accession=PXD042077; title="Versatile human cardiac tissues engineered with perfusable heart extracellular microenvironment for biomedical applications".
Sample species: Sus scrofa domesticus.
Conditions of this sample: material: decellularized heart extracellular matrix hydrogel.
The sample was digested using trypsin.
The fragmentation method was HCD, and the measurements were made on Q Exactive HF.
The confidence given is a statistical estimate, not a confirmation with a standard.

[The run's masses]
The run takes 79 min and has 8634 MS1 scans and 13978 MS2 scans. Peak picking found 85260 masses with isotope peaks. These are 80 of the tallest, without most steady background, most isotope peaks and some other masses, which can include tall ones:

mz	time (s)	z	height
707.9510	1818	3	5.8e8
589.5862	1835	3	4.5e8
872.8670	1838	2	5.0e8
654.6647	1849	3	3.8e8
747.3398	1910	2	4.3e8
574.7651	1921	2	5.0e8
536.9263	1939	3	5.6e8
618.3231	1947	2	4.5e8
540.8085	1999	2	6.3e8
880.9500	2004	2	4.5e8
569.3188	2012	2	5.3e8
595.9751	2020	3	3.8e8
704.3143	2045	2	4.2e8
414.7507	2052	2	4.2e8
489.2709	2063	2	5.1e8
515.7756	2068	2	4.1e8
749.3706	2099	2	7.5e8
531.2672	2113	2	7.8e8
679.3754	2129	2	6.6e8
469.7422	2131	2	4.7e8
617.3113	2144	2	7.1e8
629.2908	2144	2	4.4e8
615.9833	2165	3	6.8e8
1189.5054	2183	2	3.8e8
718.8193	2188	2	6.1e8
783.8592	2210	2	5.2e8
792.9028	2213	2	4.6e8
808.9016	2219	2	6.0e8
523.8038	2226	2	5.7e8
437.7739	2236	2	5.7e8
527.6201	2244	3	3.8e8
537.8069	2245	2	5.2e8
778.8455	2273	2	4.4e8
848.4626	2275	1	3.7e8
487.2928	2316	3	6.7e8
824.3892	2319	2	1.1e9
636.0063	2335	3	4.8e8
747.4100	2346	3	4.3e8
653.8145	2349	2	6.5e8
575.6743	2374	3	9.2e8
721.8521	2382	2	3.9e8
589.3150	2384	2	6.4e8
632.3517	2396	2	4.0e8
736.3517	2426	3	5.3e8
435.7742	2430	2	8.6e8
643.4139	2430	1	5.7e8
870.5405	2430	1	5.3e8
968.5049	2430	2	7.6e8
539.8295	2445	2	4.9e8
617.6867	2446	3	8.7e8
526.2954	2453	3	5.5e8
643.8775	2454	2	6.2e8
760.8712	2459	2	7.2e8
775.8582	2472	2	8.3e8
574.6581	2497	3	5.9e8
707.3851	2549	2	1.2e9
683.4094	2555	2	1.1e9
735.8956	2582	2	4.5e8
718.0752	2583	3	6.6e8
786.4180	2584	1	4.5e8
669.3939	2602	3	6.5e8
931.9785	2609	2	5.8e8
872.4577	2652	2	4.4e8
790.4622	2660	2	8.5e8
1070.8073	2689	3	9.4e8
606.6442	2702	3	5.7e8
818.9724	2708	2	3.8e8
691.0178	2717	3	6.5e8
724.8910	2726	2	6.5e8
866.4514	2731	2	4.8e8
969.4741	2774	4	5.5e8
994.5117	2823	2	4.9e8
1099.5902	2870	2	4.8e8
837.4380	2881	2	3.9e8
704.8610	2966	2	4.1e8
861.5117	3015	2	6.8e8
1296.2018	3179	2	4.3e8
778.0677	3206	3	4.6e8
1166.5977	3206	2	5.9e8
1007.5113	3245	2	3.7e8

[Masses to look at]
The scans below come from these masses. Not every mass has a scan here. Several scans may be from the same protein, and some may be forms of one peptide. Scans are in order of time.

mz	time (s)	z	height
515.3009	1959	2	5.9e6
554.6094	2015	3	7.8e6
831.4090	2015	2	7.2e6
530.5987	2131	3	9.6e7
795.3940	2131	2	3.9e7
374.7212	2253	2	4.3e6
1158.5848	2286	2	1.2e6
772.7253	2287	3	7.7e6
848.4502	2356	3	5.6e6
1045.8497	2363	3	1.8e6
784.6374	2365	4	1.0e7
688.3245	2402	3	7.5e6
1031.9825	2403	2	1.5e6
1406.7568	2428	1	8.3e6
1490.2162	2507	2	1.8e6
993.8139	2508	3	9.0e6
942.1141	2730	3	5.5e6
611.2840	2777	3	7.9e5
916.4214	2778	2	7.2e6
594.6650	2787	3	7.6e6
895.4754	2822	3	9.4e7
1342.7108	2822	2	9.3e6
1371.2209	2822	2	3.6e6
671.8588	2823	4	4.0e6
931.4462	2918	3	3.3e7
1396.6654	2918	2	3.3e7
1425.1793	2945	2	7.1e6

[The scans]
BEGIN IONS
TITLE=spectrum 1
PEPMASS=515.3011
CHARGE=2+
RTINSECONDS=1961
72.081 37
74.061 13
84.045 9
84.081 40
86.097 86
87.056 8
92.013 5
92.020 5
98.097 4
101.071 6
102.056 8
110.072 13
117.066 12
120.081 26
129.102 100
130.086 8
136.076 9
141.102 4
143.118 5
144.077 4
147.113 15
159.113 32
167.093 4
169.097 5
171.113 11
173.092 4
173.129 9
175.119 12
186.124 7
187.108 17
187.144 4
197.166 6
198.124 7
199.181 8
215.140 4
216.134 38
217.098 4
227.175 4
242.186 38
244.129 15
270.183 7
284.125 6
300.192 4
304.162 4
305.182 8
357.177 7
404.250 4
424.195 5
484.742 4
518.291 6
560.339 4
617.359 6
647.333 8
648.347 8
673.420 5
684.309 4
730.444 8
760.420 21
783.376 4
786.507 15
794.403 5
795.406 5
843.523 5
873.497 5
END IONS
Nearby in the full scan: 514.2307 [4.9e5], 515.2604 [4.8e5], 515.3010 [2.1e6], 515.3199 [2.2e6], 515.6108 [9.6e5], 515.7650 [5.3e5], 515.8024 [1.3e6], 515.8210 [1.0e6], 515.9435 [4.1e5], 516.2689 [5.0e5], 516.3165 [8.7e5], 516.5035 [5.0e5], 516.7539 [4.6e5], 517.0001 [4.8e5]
Possible sequences:
1) [+57.0215]-VIIENVGTK [75%]
Protein: Titin (A0A8D0P1X1), if the peptide is right
Marked peaks:
ion	m/z
y1 +K	147.11
y3 +GT	305.18
y4 +V	404.25
y5 +N	518.29
y6 +E	647.33
y7 +I	760.42
y8 +I	873.50
b2 +[+57.0215]-VI	270.18
y1-NH3	130.09
a1	129.10
a2	242.19
internal II-CO	199.18
internal II	227.18
internal IEN	357.18
imm V	72.08
imm T	74.06
imm E-H2O	84.05
imm K-NH3	84.08
imm L/I	86.10
imm N	87.06
imm E	102.06

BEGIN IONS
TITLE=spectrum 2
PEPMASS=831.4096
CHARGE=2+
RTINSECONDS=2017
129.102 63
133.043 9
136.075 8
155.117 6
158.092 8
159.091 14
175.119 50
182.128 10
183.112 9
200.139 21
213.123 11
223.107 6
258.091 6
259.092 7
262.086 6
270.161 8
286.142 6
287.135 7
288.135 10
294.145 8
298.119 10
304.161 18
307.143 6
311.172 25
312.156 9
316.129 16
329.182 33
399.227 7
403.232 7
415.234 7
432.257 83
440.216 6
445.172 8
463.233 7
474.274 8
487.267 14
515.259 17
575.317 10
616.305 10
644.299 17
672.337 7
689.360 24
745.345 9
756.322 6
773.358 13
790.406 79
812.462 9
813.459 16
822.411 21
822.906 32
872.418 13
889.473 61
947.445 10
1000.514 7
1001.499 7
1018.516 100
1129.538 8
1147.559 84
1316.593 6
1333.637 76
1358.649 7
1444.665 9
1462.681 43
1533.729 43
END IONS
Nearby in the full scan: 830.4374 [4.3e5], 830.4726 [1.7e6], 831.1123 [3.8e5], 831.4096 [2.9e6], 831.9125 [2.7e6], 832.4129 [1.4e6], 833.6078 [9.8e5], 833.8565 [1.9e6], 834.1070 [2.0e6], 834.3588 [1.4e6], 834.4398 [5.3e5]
Possible sequences:
1) KAEWEEVTNTAVER [99%]
Protein: Titin (A0A8D0P1X1)
Marked peaks:
ion	m/z
y1 +R	175.12
y2 +E	304.16
y3 +V	403.23
y4 +A	474.27
y5 +T	575.32
y6 +N	689.36
y7 +T	790.41
y8 +V	889.47
y9 +E	1018.52
y10 +E	1147.56
y11 +W	1333.64
y12 +E	1462.68
y13 +A	1533.73
b2 +KA	200.14
b3 +E	329.18
b4 +W	515.26
b5 +E	644.30
b7 +EV	872.42
b12	1358.65
y1-NH3	158.09
y2-NH3	287.14
y6-NH3	672.34
y9-H2O	1000.51
y9-NH3	1001.50
y10-H2O	1129.54
y12-H2O	1444.67
b2-H2O	182.13
b2-NH3	183.11
b3-H2O	311.17
b3-NH3	312.16
b6-NH3	756.32
a4	487.27
a5	616.31
precursor-H2O++	822.41
precursor-NH3++	822.91
internal EE	259.09
internal EW-CO	288.14
internal EW-H2O	298.12
internal EW	316.13
internal EWE	445.17
imm W	159.09

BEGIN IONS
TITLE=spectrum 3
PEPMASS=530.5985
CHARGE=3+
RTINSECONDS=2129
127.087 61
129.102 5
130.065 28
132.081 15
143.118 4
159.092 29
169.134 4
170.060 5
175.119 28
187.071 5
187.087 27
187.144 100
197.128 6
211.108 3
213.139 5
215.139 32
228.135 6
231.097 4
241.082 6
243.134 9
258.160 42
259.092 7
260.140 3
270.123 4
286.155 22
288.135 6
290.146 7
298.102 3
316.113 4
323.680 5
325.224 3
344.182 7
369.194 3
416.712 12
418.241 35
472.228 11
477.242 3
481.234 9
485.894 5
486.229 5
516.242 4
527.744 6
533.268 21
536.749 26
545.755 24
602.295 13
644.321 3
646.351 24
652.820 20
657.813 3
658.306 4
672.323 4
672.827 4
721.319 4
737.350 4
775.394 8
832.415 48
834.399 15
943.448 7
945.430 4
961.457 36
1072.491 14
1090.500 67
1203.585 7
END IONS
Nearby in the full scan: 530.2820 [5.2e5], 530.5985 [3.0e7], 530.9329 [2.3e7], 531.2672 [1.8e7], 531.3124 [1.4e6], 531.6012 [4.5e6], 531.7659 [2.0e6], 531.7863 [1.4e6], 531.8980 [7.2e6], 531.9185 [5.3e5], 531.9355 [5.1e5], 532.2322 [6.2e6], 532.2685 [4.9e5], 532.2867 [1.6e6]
Possible sequences:
1) VWTIEEGELDKDR [98%]
Protein: Titin (A0A8D0P1X1)
Marked peaks:
ion	m/z
y1 +R	175.12
y2 +D	290.15
y3 +K	418.24
y4 +D	533.27
y5 +L	646.35
y5++	323.68
y6 +E	775.39
y7 +G	832.42
y7++	416.71
y8 +E	961.46
y8++	481.23
y9 +E	1090.50
y9++	545.76
y10 +I	1203.59
y10++	602.30
y11++ +T	652.82
b2 +VW	286.16
y4-NH3	516.24
y8-H2O	943.45
y8-H2O++	472.23
y9-H2O	1072.49
y9-H2O++	536.75
y12-NH3++	737.35
b3-H2O	369.19
a2	258.16
internal EG	187.07
internal TI-CO	187.14
internal TI-H2O	197.13
internal TI	215.14
internal EE-CO	231.10
internal EE-H2O	241.08
internal IE	243.13
internal EE	259.09
internal WT-CO	260.14
internal WT-H2O	270.12
internal WT	288.14
internal EEG-H2O	298.10
internal EEG	316.11
internal TIE	344.18
imm W	159.09

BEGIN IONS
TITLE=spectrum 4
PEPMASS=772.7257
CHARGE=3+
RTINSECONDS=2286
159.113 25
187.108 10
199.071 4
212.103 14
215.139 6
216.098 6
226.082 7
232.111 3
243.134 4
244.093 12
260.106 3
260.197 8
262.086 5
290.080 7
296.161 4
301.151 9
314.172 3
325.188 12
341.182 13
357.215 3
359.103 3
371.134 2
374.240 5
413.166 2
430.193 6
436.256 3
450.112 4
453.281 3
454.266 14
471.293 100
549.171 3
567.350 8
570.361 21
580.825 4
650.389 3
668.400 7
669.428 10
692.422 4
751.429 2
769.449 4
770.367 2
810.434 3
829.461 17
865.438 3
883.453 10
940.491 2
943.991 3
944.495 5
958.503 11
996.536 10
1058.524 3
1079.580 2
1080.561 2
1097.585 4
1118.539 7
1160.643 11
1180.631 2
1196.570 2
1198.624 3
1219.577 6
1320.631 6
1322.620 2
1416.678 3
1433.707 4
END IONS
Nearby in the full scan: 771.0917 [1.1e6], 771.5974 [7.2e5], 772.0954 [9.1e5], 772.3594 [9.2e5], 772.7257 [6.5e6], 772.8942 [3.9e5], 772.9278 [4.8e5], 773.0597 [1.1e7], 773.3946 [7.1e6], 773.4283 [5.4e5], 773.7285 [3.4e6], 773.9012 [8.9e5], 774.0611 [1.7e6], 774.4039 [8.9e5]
Possible sequences:
1) SVNEPDKLLTTC[+57.0215]EC[+57.0215]VVPNLK [99%]
Protein: Titin (A0A8D0P1X1)
Marked peaks:
ion	m/z
y2 +LK	260.20
y3 +N	374.24
y4 +P	471.29
y5 +V	570.36
y6 +V	669.43
y7 +C[+57.0215]	829.46
y8 +E	958.50
y9 +C[+57.0215]	1118.54
y10 +T	1219.58
y11 +T	1320.63
y12 +L	1433.71
y16++	943.99
b2 +SV	187.11
b3 +N	301.15
b4 +E	430.19
b7 +PDK	770.37
b8 +L	883.45
b9 +L	996.54
b10 +T	1097.59
b11 +T	1198.62
y3-NH3	357.22
y4-H2O	453.28
y4-NH3	454.27
y8-H2O	940.49
y12-NH3	1416.68
b4-NH3	413.17
b8-H2O	865.44
b10-H2O	1079.58
b10-NH3	1080.56
b11-H2O	1180.63
a2	159.11
internal PN	212.10
internal LT	215.14
internal NE-CO	216.10
internal NE-H2O	226.08
internal C[+57.0215]V-CO	232.11
internal NE	244.09
internal C[+57.0215]V	260.11
internal TC[+57.0215]	262.09
internal C[+57.0215]E	290.08
internal PNL	325.19
internal PDK	341.18
internal C[+57.0215]EC[+57.0215]	450.11
internal PDKLL	567.35
internal PDKLLT	668.40
y16++ isotope	944.50

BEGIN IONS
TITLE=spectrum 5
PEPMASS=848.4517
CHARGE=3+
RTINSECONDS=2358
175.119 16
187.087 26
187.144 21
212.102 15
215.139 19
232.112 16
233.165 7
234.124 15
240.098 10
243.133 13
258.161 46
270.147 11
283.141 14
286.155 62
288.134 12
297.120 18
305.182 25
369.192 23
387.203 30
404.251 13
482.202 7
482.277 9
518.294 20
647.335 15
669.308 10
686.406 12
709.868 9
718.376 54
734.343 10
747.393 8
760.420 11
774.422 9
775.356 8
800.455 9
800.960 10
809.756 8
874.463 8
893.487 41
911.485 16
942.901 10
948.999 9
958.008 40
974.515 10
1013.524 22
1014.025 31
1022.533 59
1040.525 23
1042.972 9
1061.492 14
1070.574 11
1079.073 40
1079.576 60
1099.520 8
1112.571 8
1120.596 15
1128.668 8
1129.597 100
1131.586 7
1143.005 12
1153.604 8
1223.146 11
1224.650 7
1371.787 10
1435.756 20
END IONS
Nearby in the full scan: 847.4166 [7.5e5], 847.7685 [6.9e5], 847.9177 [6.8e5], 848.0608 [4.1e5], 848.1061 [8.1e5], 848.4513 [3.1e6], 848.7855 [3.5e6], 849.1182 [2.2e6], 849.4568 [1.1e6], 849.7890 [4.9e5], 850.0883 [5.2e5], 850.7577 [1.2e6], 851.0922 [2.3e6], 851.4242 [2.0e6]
Relative to scan 3, this peptide measures about 953.56 Da heavier. Shared peaks include scan 3's b2. Moved by the same mass, divided by the ion's charge: that scan's y1 to 1128.67 (y10 here), y3 to 1371.79 (y12 here), y5++ to 800.46 (y14++ here), y7++ to 893.49 (y16++ here), y8++ to 958.01 (y17++ here).
Possible sequences:
1) VWTIEEGELDKDRVIIENVGTK [99%]
Protein: Titin (A0A8D0P1X1)
Marked peaks:
ion	m/z
y3 +GTK	305.18
y4 +V	404.25
y5 +N	518.29
y6 +E	647.34
y7 +I	760.42
y10 +RVI	1128.67
y12 +KD	1371.79
y12++	686.41
y14++ +LD	800.46
y16++ +GE	893.49
y17++ +E	958.01
y18++ +E	1022.53
y19++ +I	1079.07
y20++ +T	1129.60
b2 +VW	286.16
b3 +T	387.20
b16++	949.00
b17++ +E	1013.52
y18-NH3++	1014.03
y20-H2O++	1120.60
b3-H2O	369.19
b4-H2O	482.28
a2	258.16
internal TI-CO	187.14
internal TI	215.14
internal IE	243.13
internal WT	288.13
y14++ isotope	800.96
y19++ isotope	1079.58

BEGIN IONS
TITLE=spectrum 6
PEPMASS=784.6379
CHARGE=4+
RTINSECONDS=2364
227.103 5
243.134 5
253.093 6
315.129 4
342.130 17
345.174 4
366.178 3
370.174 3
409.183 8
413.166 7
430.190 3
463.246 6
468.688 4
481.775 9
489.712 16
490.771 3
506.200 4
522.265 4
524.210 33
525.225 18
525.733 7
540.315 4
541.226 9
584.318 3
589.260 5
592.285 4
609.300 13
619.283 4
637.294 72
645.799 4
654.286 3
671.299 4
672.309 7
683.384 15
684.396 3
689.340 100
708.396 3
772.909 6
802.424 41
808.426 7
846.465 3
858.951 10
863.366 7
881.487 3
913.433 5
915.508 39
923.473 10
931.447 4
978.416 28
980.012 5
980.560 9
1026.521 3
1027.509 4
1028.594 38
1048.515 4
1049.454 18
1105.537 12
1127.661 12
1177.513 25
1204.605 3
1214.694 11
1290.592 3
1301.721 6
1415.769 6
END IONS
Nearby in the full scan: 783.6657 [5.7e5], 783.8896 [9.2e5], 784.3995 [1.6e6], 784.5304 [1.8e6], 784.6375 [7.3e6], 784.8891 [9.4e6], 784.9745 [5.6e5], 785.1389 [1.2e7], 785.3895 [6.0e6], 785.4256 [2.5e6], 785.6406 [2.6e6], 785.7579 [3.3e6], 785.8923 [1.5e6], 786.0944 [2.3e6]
Possible sequences:
1) DGVHDIPEDAQLETAENSSVIIIPEC[+57.0215]KR [99%]
Protein: Titin (A0A8D0P1X1)
Marked peaks:
ion	m/z
y3 +C[+57.0215]KR	463.25
y4 +E	592.29
y5 +P	689.34
y5++	345.17
y6 +I	802.42
y7 +I	915.51
y8 +I	1028.59
y9 +V	1127.66
y10 +S	1214.69
y11 +S	1301.72
y12 +N	1415.77
y13++ +E	772.91
y14++ +A	808.43
y15++ +T	858.95
y16++ +E	923.47
y17++ +L	980.01
b4	409.18
b5 +D	524.21
b6 +I	637.29
b9 +PED	978.42
b9++	489.71
b10 +A	1049.45
b10++	525.23
b11 +Q	1177.51
b11++	589.26
b12 +L	1290.59
b12++	645.80
y5-NH3	672.31
b5-H2O	506.20
b6-H2O	619.28
a6	609.30
internal PE	227.10
internal LE	243.13
internal HD	253.09
internal DAQ	315.13
internal PED	342.13
internal HDI	366.18
internal PEDA	413.17
internal PEDAQ	541.23

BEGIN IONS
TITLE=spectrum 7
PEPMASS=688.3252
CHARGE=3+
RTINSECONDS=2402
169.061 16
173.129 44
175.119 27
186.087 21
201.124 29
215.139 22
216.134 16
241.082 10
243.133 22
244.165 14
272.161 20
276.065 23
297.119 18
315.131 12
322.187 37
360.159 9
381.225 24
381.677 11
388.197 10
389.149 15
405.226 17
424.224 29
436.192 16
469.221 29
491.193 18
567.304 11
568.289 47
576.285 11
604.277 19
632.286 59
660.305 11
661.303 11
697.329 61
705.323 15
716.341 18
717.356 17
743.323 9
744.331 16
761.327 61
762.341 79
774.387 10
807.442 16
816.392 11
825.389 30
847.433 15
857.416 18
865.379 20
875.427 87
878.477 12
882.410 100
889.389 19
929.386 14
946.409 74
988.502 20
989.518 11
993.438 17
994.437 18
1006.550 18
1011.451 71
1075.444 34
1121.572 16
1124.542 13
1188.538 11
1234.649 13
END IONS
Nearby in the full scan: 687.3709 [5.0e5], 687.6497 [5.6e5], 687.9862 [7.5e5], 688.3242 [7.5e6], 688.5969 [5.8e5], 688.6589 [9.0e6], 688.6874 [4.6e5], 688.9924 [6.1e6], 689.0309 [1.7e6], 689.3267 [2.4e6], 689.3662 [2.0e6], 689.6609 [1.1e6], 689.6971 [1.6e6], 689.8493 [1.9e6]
Possible sequences:
1) SKC[+57.0215]DITGLLEGQEYM[+15.9949]FR [99%]
Protein: Titin (A0A8D0P1X1)
Marked peaks:
ion	m/z
y1 +R	175.12
y2 +F	322.19
y3 +M[+15.9949]	469.22
y4 +Y	632.29
y5 +E	761.33
y6 +Q	889.39
y7 +G	946.41
y8 +E	1075.44
y9 +L	1188.54
b2 +SK	216.13
b4 +C[+57.0215]D	491.19
b5 +I	604.28
b6 +T	705.32
b7 +G	762.34
b7++	381.68
b8 +L	875.43
b9 +L	988.50
b13++	716.34
y3-CH4SO	405.23
y4-CH4SO	568.29
y5-CH4SO	697.33
y5-H2O	743.32
y6-CH4SO	825.39
y6-H2O++	436.19
y7-CH4SO	882.41
y7-NH3	929.39
y8-CH4SO	1011.45
y9-CH4SO	1124.54
b7-H2O	744.33
b8-H2O	857.42
a8	847.43
internal GQ	186.09
internal IT	215.14
internal LE	243.13
internal ITG	272.16
internal C[+57.0215]D	276.07
internal EGQ-H2O	297.12
internal EGQ	315.13
internal C[+57.0215]DI	389.15

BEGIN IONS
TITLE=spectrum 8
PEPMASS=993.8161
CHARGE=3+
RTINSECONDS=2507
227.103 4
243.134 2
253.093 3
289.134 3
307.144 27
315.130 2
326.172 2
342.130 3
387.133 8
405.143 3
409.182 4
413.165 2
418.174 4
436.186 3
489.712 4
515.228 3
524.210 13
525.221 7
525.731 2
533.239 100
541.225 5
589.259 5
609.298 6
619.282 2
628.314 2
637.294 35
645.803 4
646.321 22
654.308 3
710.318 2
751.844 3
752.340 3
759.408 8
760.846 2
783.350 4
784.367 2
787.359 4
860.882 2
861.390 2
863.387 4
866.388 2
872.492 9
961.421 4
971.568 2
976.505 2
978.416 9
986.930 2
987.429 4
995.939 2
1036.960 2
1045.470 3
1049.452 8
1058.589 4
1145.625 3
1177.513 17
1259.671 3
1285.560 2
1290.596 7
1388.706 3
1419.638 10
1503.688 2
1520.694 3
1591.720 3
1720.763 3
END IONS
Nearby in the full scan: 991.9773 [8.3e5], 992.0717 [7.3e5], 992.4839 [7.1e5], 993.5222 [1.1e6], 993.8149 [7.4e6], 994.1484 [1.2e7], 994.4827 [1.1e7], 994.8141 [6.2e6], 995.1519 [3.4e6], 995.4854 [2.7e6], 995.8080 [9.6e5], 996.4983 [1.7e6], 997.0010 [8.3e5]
Compared with scan 6, the neutral mass is about 156.10 Da lighter. Recurring here: that scan's b6, b9, b9++, b10, b11, b11++, b12 and b12++. Shifted by that mass: that scan's y3 to 307.14 (y2 here), y4 to 436.19 (y3 here), y5 to 533.24 (y4 here), y6 to 646.32 (y5 here), y7 to 759.41 (y6 here).
Possible sequences:
1) DGVHDIPEDAQLETAENSSVIIIPEC[+57.0215]K [99%]
Protein: Titin (A0A8D0P1X1)
Marked peaks:
ion	m/z
y2 +C[+57.0215]K	307.14
y3 +E	436.19
y4 +P	533.24
y5 +I	646.32
y6 +I	759.41
y7 +I	872.49
y8 +V	971.57
y9 +S	1058.59
y10 +S	1145.63
y11 +N	1259.67
y12 +E	1388.71
b4	409.18
b5 +D	524.21
b6 +I	637.29
b8 +PE	863.39
b9 +D	978.42
b9++	489.71
b10 +A	1049.45
b11 +Q	1177.51
b11++	589.26
b12 +L	1290.60
b12++	645.80
b13 +E	1419.64
b13++	710.32
b14 +T	1520.69
b14++	760.85
b15 +A	1591.72
b16 +E	1720.76
b16++	860.88
b18++ +NS	961.42
y2-H2O	289.13
y3-H2O	418.17
y4-H2O	515.23
y5-H2O	628.31
b6-H2O	619.28
b14-H2O++	751.84
b14-NH3++	752.34
b15-H2O++	787.36
b19-H2O++	995.94
b20-H2O++	1045.47
a6	609.30
internal PE	227.10
internal LE	243.13
internal HD	253.09
internal DAQ	315.13
internal DIP	326.17
internal PED	342.13
internal PEC[+57.0215]	387.13
internal PEDA	413.17
internal PEDAQ	541.23
internal PEDAQL	654.31
b16++ isotope	861.39

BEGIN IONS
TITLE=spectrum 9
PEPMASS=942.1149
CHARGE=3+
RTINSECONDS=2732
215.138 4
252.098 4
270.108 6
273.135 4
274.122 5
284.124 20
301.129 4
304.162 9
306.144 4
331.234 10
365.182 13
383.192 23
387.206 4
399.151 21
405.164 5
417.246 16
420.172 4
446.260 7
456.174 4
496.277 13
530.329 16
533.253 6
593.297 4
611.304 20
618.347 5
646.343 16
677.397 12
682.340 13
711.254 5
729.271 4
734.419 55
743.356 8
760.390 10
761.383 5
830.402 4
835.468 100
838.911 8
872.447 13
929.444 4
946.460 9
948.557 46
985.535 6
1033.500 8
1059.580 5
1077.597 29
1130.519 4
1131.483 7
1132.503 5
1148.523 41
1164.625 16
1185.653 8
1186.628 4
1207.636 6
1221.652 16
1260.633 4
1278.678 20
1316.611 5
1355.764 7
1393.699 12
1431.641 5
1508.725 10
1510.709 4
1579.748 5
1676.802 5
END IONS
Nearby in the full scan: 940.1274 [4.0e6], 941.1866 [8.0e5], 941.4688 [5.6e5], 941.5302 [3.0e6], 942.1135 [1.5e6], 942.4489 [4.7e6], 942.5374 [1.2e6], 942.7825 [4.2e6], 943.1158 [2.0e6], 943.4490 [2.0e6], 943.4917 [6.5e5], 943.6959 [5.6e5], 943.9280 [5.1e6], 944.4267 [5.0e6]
Possible sequences:
1) KMC[+57.0215]LLNWSDPADDGGSEITGFIIER [99%]
Protein: Titin (A0A8D0P1X1)
Marked peaks:
ion	m/z
y2 +ER	304.16
y3 +I	417.25
y4 +I	530.33
y5 +F	677.40
y6 +G	734.42
y7 +T	835.47
y8 +I	948.56
y9 +E	1077.60
y10 +S	1164.63
y11 +G	1221.65
y12 +G	1278.68
y13 +D	1393.70
y14 +D	1508.73
y15 +A	1579.75
y16 +P	1676.80
y16++	838.91
b3 +KMC[+57.0215]	420.17
b4 +L	533.25
b5 +L	646.34
b6 +N	760.39
b7 +W	946.46
b8 +S	1033.50
b9 +D	1148.52
b11 +PA	1316.61
b12 +D	1431.64
y9-H2O	1059.58
y16-NH3++	830.40
b6-NH3	743.36
b7-NH3	929.44
b9-H2O	1130.52
b9-NH3	1131.48
a5	618.35
internal IT	215.14
internal NW-CO	273.14
internal C[+57.0215]L	274.12
internal DPA	284.12
internal NW	301.13
internal TGF	306.14
internal C[+57.0215]LL	387.21
internal DPAD	399.15
internal MC[+57.0215]L	405.16
internal PADDG	456.17

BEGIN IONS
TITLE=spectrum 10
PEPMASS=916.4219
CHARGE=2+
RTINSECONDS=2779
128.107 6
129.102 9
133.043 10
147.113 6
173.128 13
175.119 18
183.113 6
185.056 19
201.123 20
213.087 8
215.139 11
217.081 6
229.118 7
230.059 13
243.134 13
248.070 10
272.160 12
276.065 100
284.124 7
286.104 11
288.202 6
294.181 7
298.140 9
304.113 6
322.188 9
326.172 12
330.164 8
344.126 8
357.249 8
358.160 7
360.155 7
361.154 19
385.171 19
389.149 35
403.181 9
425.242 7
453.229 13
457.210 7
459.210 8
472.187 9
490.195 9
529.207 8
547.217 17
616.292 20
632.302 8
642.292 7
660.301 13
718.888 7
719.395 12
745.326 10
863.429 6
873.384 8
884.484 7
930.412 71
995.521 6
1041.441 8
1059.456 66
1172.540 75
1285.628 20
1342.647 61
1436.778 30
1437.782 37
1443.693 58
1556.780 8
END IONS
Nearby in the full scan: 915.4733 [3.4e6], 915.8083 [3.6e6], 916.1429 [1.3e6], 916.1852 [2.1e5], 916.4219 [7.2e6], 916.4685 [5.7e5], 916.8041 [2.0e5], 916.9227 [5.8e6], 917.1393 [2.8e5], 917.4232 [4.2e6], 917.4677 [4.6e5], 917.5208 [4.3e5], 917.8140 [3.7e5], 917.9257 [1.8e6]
Possible sequences:
1) C[+57.0215]DITGLLEGQEYMFR [99%]
Protein: Titin (A0A8D0P1X1)
Marked peaks:
ion	m/z
y1 +R	175.12
y2 +F	322.19
y3 +M	453.23
y4 +Y	616.29
y6 +QE	873.38
y7 +G	930.41
y8 +E	1059.46
y9 +L	1172.54
y10 +L	1285.63
y11 +G	1342.65
y12 +T	1443.69
y13 +I	1556.78
b2 +C[+57.0215]D	276.07
b3 +I	389.15
b4 +T	490.20
b5 +G	547.22
b6 +L	660.30
y8-H2O	1041.44
b4-H2O	472.19
b5-H2O	529.21
b6-H2O	642.29
a1	133.04
a2	248.07
a3	361.15
a6	632.30
internal DI-CO	201.12
internal IT	215.14
internal DI	229.12
internal LE	243.13
internal ITG	272.16
internal DIT	330.16

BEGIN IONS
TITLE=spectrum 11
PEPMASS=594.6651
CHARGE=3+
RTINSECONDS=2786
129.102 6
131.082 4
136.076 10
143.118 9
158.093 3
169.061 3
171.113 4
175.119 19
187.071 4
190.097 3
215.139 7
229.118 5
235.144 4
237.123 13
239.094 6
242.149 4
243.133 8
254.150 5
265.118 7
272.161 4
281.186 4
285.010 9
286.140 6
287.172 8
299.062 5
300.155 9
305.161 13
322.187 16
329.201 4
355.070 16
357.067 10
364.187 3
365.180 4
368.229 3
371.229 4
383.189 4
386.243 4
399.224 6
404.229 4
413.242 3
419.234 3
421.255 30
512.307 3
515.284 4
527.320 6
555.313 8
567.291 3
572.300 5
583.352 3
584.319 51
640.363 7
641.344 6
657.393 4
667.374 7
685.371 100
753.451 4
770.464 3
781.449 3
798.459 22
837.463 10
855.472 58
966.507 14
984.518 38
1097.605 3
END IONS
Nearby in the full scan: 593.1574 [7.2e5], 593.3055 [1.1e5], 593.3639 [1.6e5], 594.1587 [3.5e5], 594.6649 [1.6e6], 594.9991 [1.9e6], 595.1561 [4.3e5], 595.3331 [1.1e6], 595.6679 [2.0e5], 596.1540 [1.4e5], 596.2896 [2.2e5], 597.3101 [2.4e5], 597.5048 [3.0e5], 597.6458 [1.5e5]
Possible sequences:
1) [+57.0215]-TKVEGLLEGLTYVFR [70%]
Protein: Titin (A0A8D0P1X1), if the peptide is right
Marked peaks:
ion	m/z
y1 +R	175.12
y2 +F	322.19
y3 +V	421.26
y4 +Y	584.32
y5 +T	685.37
y7 +GL	855.47
b2 +[+57.0215]-TK	287.17
b3 +V	386.24
b4 +E	515.28
b5 +G	572.30
b7 +LL	798.46
b9 +EG	984.52
b10 +L	1097.61
y1-NH3	158.09
y2-NH3	305.16
y3-NH3	404.23
y4-NH3	567.29
y7-H2O	837.46
y7-H2O++	419.23
b3-H2O	368.23
b6-H2O	667.37
b7-NH3	781.45
b9-H2O	966.51
a1	131.08
internal GL-CO	143.12
internal EG-H2O	169.06
internal GL	171.11
internal EG	187.07
internal LT	215.14
internal VE	229.12
internal TY-CO	237.12
internal LE	243.13
internal GLT-H2O	254.15
internal TY	265.12
internal GLT	272.16
internal VEG	286.14
internal EGL	300.16
internal TYV	364.19
internal VEGL	399.22
internal EGLL	413.24
imm Y	136.08

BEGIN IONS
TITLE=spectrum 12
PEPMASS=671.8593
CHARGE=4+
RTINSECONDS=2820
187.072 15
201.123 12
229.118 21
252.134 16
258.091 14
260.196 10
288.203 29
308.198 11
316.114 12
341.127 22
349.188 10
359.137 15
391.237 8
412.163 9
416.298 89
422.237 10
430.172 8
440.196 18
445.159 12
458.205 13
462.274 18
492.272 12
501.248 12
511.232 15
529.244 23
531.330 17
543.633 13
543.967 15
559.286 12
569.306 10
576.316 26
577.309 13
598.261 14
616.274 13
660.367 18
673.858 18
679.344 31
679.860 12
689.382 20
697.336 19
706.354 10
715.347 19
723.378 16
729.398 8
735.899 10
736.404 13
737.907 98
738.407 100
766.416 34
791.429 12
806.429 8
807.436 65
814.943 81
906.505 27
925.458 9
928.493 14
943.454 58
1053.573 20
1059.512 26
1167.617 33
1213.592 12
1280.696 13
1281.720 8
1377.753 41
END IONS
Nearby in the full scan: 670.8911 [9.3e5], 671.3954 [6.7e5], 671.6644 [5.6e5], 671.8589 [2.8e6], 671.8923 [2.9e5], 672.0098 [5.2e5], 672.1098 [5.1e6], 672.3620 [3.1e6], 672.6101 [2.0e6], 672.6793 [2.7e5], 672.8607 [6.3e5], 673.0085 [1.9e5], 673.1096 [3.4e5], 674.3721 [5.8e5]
Possible sequences:
1) APC[+57.0215]TVSVLDIPGPPINFVFEDIRK [99%]
Protein: Titin (A0A8D0P1X1)
Marked peaks:
ion	m/z
y3 +IRK	416.30
y4 +D	531.33
y5 +E	660.37
y6 +F	807.44
y7 +V	906.51
y8 +F	1053.57
y9 +N	1167.62
y10 +I	1280.70
y11 +P	1377.75
y11++	689.38
y12++ +P	737.91
y12+++	492.27
y13++ +G	766.42
y14++ +P	814.94
y14+++	543.63
b4	430.17
b5 +V	529.24
b6 +S	616.27
b7 +V	715.35
b9 +LD	943.45
y12-NH3++	729.40
y14-NH3++	806.43
b4-H2O	412.16
b5-H2O	511.23
b6-H2O	598.26
b7-H2O	697.34
a5	501.25
internal TV	201.12
internal LD	229.12
internal PGP	252.13
internal PC[+57.0215]	258.09
internal PPI	308.20
internal PC[+57.0215]T-H2O	341.13
internal PGPP	349.19
internal PC[+57.0215]T	359.14
internal PPIN	422.24
internal PC[+57.0215]TV	458.21
internal PGPPI	462.27
internal PPINF	569.31
internal PGPPIN	576.32
y14+++ isotope	543.97
y12++ isotope	738.41

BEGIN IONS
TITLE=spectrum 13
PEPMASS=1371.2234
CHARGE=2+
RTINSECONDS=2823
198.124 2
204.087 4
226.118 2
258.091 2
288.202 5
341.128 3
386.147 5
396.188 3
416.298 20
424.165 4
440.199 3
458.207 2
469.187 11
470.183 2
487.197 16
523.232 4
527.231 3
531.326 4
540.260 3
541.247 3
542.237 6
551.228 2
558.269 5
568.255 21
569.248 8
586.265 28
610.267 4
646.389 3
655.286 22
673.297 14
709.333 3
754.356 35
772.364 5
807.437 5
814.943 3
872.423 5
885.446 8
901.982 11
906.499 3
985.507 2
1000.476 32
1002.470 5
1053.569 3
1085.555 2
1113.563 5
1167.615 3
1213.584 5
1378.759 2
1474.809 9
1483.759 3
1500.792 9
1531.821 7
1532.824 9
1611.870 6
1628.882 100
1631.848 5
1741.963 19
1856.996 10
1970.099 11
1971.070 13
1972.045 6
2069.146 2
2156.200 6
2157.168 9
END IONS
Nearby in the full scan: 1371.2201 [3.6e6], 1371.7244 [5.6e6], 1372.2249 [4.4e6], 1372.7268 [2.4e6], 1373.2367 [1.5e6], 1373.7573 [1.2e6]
Relative to scan 12, this peptide measures about 57.02 Da heavier. Shared peaks include scan 12's y3, y4, y6, y7, y8, y9 and y14++. Shifted by that mass: scan 12's b4 to 487.20, b5 to 586.27, b6 to 673.30, b7 to 772.36, b9 to 1000.48.
Possible sequences:
1) [+57.0215]-APC[+57.0215]TVSVLDIPGPPINFVFEDIRK [75%]
Protein: Titin (A0A8D0P1X1), if the peptide is right
Marked peaks:
ion	m/z
y3 +IRK	416.30
y4 +D	531.33
y6 +FE	807.44
y7 +V	906.50
y8 +F	1053.57
y9 +N	1167.62
y12 +PPI	1474.81
y13 +G	1531.82
y14 +P	1628.88
y14++	814.94
y15 +I	1741.96
y16 +D	1857.00
y17 +L	1970.10
y18 +V	2069.15
y19 +S	2156.20
b2 +[+57.0215]-AP	226.12
b3 +C[+57.0215]	386.15
b4 +T	487.20
b5 +V	586.27
b6 +S	673.30
b7 +V	772.36
b8 +L	885.45
b9 +D	1000.48
b10 +I	1113.56
y14-NH3	1611.87
b4-H2O	469.19
b5-H2O	568.26
b6-H2O	655.29
b7-H2O	754.36
a2	198.12
a5	558.27
internal PC[+57.0215]	258.09
internal PC[+57.0215]TV	458.21
y13 isotope	1532.82

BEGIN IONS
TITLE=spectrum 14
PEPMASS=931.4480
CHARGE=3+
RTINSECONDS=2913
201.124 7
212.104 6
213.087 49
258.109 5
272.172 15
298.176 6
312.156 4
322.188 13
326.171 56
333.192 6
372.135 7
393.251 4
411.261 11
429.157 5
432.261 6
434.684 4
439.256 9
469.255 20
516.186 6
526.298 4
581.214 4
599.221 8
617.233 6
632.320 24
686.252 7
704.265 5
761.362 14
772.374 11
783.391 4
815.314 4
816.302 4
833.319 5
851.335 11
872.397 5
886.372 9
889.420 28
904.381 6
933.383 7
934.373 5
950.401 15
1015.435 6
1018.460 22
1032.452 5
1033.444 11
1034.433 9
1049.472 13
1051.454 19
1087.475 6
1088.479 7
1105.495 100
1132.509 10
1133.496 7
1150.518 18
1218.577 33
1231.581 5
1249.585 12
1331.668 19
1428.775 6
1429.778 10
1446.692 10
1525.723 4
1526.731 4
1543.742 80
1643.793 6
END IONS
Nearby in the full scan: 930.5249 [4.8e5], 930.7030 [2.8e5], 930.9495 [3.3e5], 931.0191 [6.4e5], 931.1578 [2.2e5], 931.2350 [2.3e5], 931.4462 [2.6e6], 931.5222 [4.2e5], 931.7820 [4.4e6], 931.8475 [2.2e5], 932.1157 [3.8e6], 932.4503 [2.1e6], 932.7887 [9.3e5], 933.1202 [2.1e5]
Possible sequences:
1) VTPNC[+57.0215]GSTSFVVPDLISEQEYFFR [99%]
Protein: Titin (A0A8D0P1X1)
Marked peaks:
ion	m/z
y2 +FR	322.19
y3 +F	469.26
y4 +Y	632.32
y5 +E	761.36
y6 +Q	889.42
y7 +E	1018.46
y8 +S	1105.50
y9 +I	1218.58
y10 +L	1331.67
y11 +D	1446.69
y12 +P	1543.74
y12++	772.37
b2 +VT	201.12
b3 +P	298.18
b9	904.38
b10 +F	1051.45
b11 +V	1150.52
b12 +V	1249.59
y6-NH3	872.40
y8-H2O	1087.48
y12-H2O	1525.72
b9-H2O	886.37
b10-H2O	1033.44
b10-NH3	1034.43
b11-H2O	1132.51
b11-NH3	1133.50
b12-H2O	1231.58
internal PN	212.10
internal PD	213.09
internal EQ	258.11
internal VPD	312.16
internal PDL	326.17
internal PNC[+57.0215]	372.14
internal PNC[+57.0215]G	429.16
internal PDLI	439.26
internal PNC[+57.0215]GS	516.19
internal PNC[+57.0215]GST	617.23
y8-H2O isotope	1088.48
y12-H2O isotope	1526.73

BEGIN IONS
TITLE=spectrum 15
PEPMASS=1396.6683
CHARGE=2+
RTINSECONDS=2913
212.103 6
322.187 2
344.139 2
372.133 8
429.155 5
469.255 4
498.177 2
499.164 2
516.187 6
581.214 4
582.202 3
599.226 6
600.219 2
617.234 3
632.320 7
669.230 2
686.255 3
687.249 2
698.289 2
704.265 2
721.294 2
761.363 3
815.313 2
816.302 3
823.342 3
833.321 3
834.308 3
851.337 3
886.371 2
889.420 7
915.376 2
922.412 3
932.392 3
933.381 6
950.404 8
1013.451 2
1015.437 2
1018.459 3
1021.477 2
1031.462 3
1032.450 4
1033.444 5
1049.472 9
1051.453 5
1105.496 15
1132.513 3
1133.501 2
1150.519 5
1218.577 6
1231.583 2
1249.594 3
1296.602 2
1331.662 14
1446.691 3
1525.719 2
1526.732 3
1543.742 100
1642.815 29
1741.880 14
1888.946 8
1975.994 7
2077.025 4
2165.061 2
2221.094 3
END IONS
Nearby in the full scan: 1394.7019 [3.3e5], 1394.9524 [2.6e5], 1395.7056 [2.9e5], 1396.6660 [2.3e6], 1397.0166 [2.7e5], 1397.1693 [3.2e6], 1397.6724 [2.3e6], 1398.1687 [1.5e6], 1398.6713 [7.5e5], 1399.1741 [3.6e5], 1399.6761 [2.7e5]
Same neutral mass as scan 14, at another charge and at about the same time. Recurring here: scan 14's y5, y6, y7, y8, y9, y10, y11 and y12.
Possible sequences:
1) VTPNC[+57.0215]GSTSFVVPDLISEQEYFFR [99%]
Protein: Titin (A0A8D0P1X1)
Marked peaks:
ion	m/z
y2 +FR	322.19
y3 +F	469.26
y4 +Y	632.32
y5 +E	761.36
y6 +Q	889.42
y7 +E	1018.46
y8 +S	1105.50
y9 +I	1218.58
y10 +L	1331.66
y11 +D	1446.69
y12 +P	1543.74
y13 +V	1642.82
y14 +V	1741.88
y15 +F	1888.95
y16 +S	1975.99
y17 +T	2077.03
y19 +GS	2221.09
y22++ +PNC[+57.0215]	1296.60
b10	1051.45
b11 +V	1150.52
b12 +V	1249.59
y12-H2O	1525.72
b7-H2O	698.29
b9-H2O	886.37
b10-H2O	1033.44
b11-H2O	1132.51
b11-NH3	1133.50
b12-H2O	1231.58
internal PN	212.10
internal PNC[+57.0215]	372.13
internal PNC[+57.0215]G	429.16
internal PNC[+57.0215]GS	516.19
internal PNC[+57.0215]GST	617.23
y12-H2O isotope	1526.73

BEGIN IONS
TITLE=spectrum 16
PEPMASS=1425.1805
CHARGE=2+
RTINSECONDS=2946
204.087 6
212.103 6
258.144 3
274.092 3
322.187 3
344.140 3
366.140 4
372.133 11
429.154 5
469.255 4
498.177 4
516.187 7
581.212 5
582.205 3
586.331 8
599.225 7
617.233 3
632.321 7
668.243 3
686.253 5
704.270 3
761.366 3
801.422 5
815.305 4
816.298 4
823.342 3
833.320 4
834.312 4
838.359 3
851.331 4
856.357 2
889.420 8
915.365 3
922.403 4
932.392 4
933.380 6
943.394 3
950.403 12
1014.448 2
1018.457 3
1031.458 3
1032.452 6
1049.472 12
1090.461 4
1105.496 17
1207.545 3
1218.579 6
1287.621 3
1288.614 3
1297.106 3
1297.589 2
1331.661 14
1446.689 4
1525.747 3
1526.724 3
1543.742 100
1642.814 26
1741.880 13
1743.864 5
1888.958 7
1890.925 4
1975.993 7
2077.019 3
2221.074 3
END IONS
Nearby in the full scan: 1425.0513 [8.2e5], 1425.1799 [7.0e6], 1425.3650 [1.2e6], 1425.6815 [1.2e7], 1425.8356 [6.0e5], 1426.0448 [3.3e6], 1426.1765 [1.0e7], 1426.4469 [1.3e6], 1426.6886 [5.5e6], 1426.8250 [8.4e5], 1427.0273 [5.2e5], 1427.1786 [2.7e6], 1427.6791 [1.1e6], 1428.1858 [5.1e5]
Compared with scan 14, this peptide measures about 57.02 Da heavier. Shared peaks include that scan's y5, y6, y7, y8, y9, y10, y11 and y12. Moved by the same mass: that scan's b2 to 258.14, b11 to 1207.55.
Possible sequences:
1) [+57.0215]-VTPNC[+57.0215]GSTSFVVPDLISEQEYFFR [70%]
Protein: Titin (A0A8D0P1X1), if the peptide is right
Marked peaks:
ion	m/z
y2 +FR	322.19
y3 +F	469.26
y4 +Y	632.32
y5 +E	761.37
y6 +Q	889.42
y7 +E	1018.46
y8 +S	1105.50
y9 +I	1218.58
y10 +L	1331.66
y11 +D	1446.69
y12 +P	1543.74
y13 +V	1642.81
y14 +V	1741.88
y15 +F	1888.96
y16 +S	1975.99
y17 +T	2077.02
y19 +GS	2221.07
b2 +[+57.0215]-VT	258.14
b11	1207.55
y12-NH3	1526.72
b8-H2O	856.36
b9-H2O	943.39
b10-H2O	1090.46
internal PN	212.10
internal PNC[+57.0215]	372.13
internal PNC[+57.0215]G	429.15
internal PNC[+57.0215]GS	516.19
internal PNC[+57.0215]GST	617.23

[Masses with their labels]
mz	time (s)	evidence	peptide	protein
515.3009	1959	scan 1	[+57.0215]-VIIENVGTK (uncertain)	Titin (A0A8D0P1X1), if the peptide is right
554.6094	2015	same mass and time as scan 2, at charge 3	KAEWEEVTNTAVER	Titin (A0A8D0P1X1)
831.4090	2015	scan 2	KAEWEEVTNTAVER	Titin (A0A8D0P1X1)
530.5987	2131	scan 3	VWTIEEGELDKDR	Titin (A0A8D0P1X1)
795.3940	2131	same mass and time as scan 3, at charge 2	VWTIEEGELDKDR	Titin (A0A8D0P1X1)
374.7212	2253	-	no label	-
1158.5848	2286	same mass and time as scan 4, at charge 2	SVNEPDKLLTTC[+57.0215]EC[+57.0215]VVPNLK	Titin (A0A8D0P1X1)
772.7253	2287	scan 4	SVNEPDKLLTTC[+57.0215]EC[+57.0215]VVPNLK	Titin (A0A8D0P1X1)
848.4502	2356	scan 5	VWTIEEGELDKDRVIIENVGTK	Titin (A0A8D0P1X1)
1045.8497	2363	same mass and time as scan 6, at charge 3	DGVHDIPEDAQLETAENSSVIIIPEC[+57.0215]KR	Titin (A0A8D0P1X1)
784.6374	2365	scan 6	DGVHDIPEDAQLETAENSSVIIIPEC[+57.0215]KR	Titin (A0A8D0P1X1)
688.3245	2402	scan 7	SKC[+57.0215]DITGLLEGQEYM[+15.9949]FR	Titin (A0A8D0P1X1)
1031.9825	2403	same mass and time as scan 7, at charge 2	SKC[+57.0215]DITGLLEGQEYM[+15.9949]FR	Titin (A0A8D0P1X1)
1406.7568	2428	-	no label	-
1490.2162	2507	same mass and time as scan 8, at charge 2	DGVHDIPEDAQLETAENSSVIIIPEC[+57.0215]K	Titin (A0A8D0P1X1)
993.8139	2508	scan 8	DGVHDIPEDAQLETAENSSVIIIPEC[+57.0215]K	Titin (A0A8D0P1X1)
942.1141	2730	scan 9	KMC[+57.0215]LLNWSDPADDGGSEITGFIIER	Titin (A0A8D0P1X1)
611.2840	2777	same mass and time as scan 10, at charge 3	C[+57.0215]DITGLLEGQEYMFR	Titin (A0A8D0P1X1)
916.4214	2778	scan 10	C[+57.0215]DITGLLEGQEYMFR	Titin (A0A8D0P1X1)
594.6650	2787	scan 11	[+57.0215]-TKVEGLLEGLTYVFR (uncertain)	Titin (A0A8D0P1X1), if the peptide is right
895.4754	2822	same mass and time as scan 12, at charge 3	APC[+57.0215]TVSVLDIPGPPINFVFEDIRK	Titin (A0A8D0P1X1)
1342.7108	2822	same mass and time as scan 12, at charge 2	APC[+57.0215]TVSVLDIPGPPINFVFEDIRK	Titin (A0A8D0P1X1)
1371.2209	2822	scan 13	[+57.0215]-APC[+57.0215]TVSVLDIPGPPINFVFEDIRK (uncertain)	Titin (A0A8D0P1X1), if the peptide is right
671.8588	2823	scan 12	APC[+57.0215]TVSVLDIPGPPINFVFEDIRK	Titin (A0A8D0P1X1)
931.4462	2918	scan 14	VTPNC[+57.0215]GSTSFVVPDLISEQEYFFR	Titin (A0A8D0P1X1)
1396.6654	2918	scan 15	VTPNC[+57.0215]GSTSFVVPDLISEQEYFFR	Titin (A0A8D0P1X1)
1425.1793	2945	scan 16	[+57.0215]-VTPNC[+57.0215]GSTSFVVPDLISEQEYFFR (uncertain)	Titin (A0A8D0P1X1), if the peptide is right

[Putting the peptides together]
- Scans 2, 3, 4, 5, 6, 7, 8, 9, 10, 12, 14 and 15: 11 peptides of Titin (A0A8D0P1X1). These scans cover residues 8400-8423, 8745-8766, 8819-8843, 8860-8876, 9151-9164, 9361-9380, 9464-9491 and 9569-9592 of its 27034 residues. Scans 1, 11, 13 and 16 may belong here too.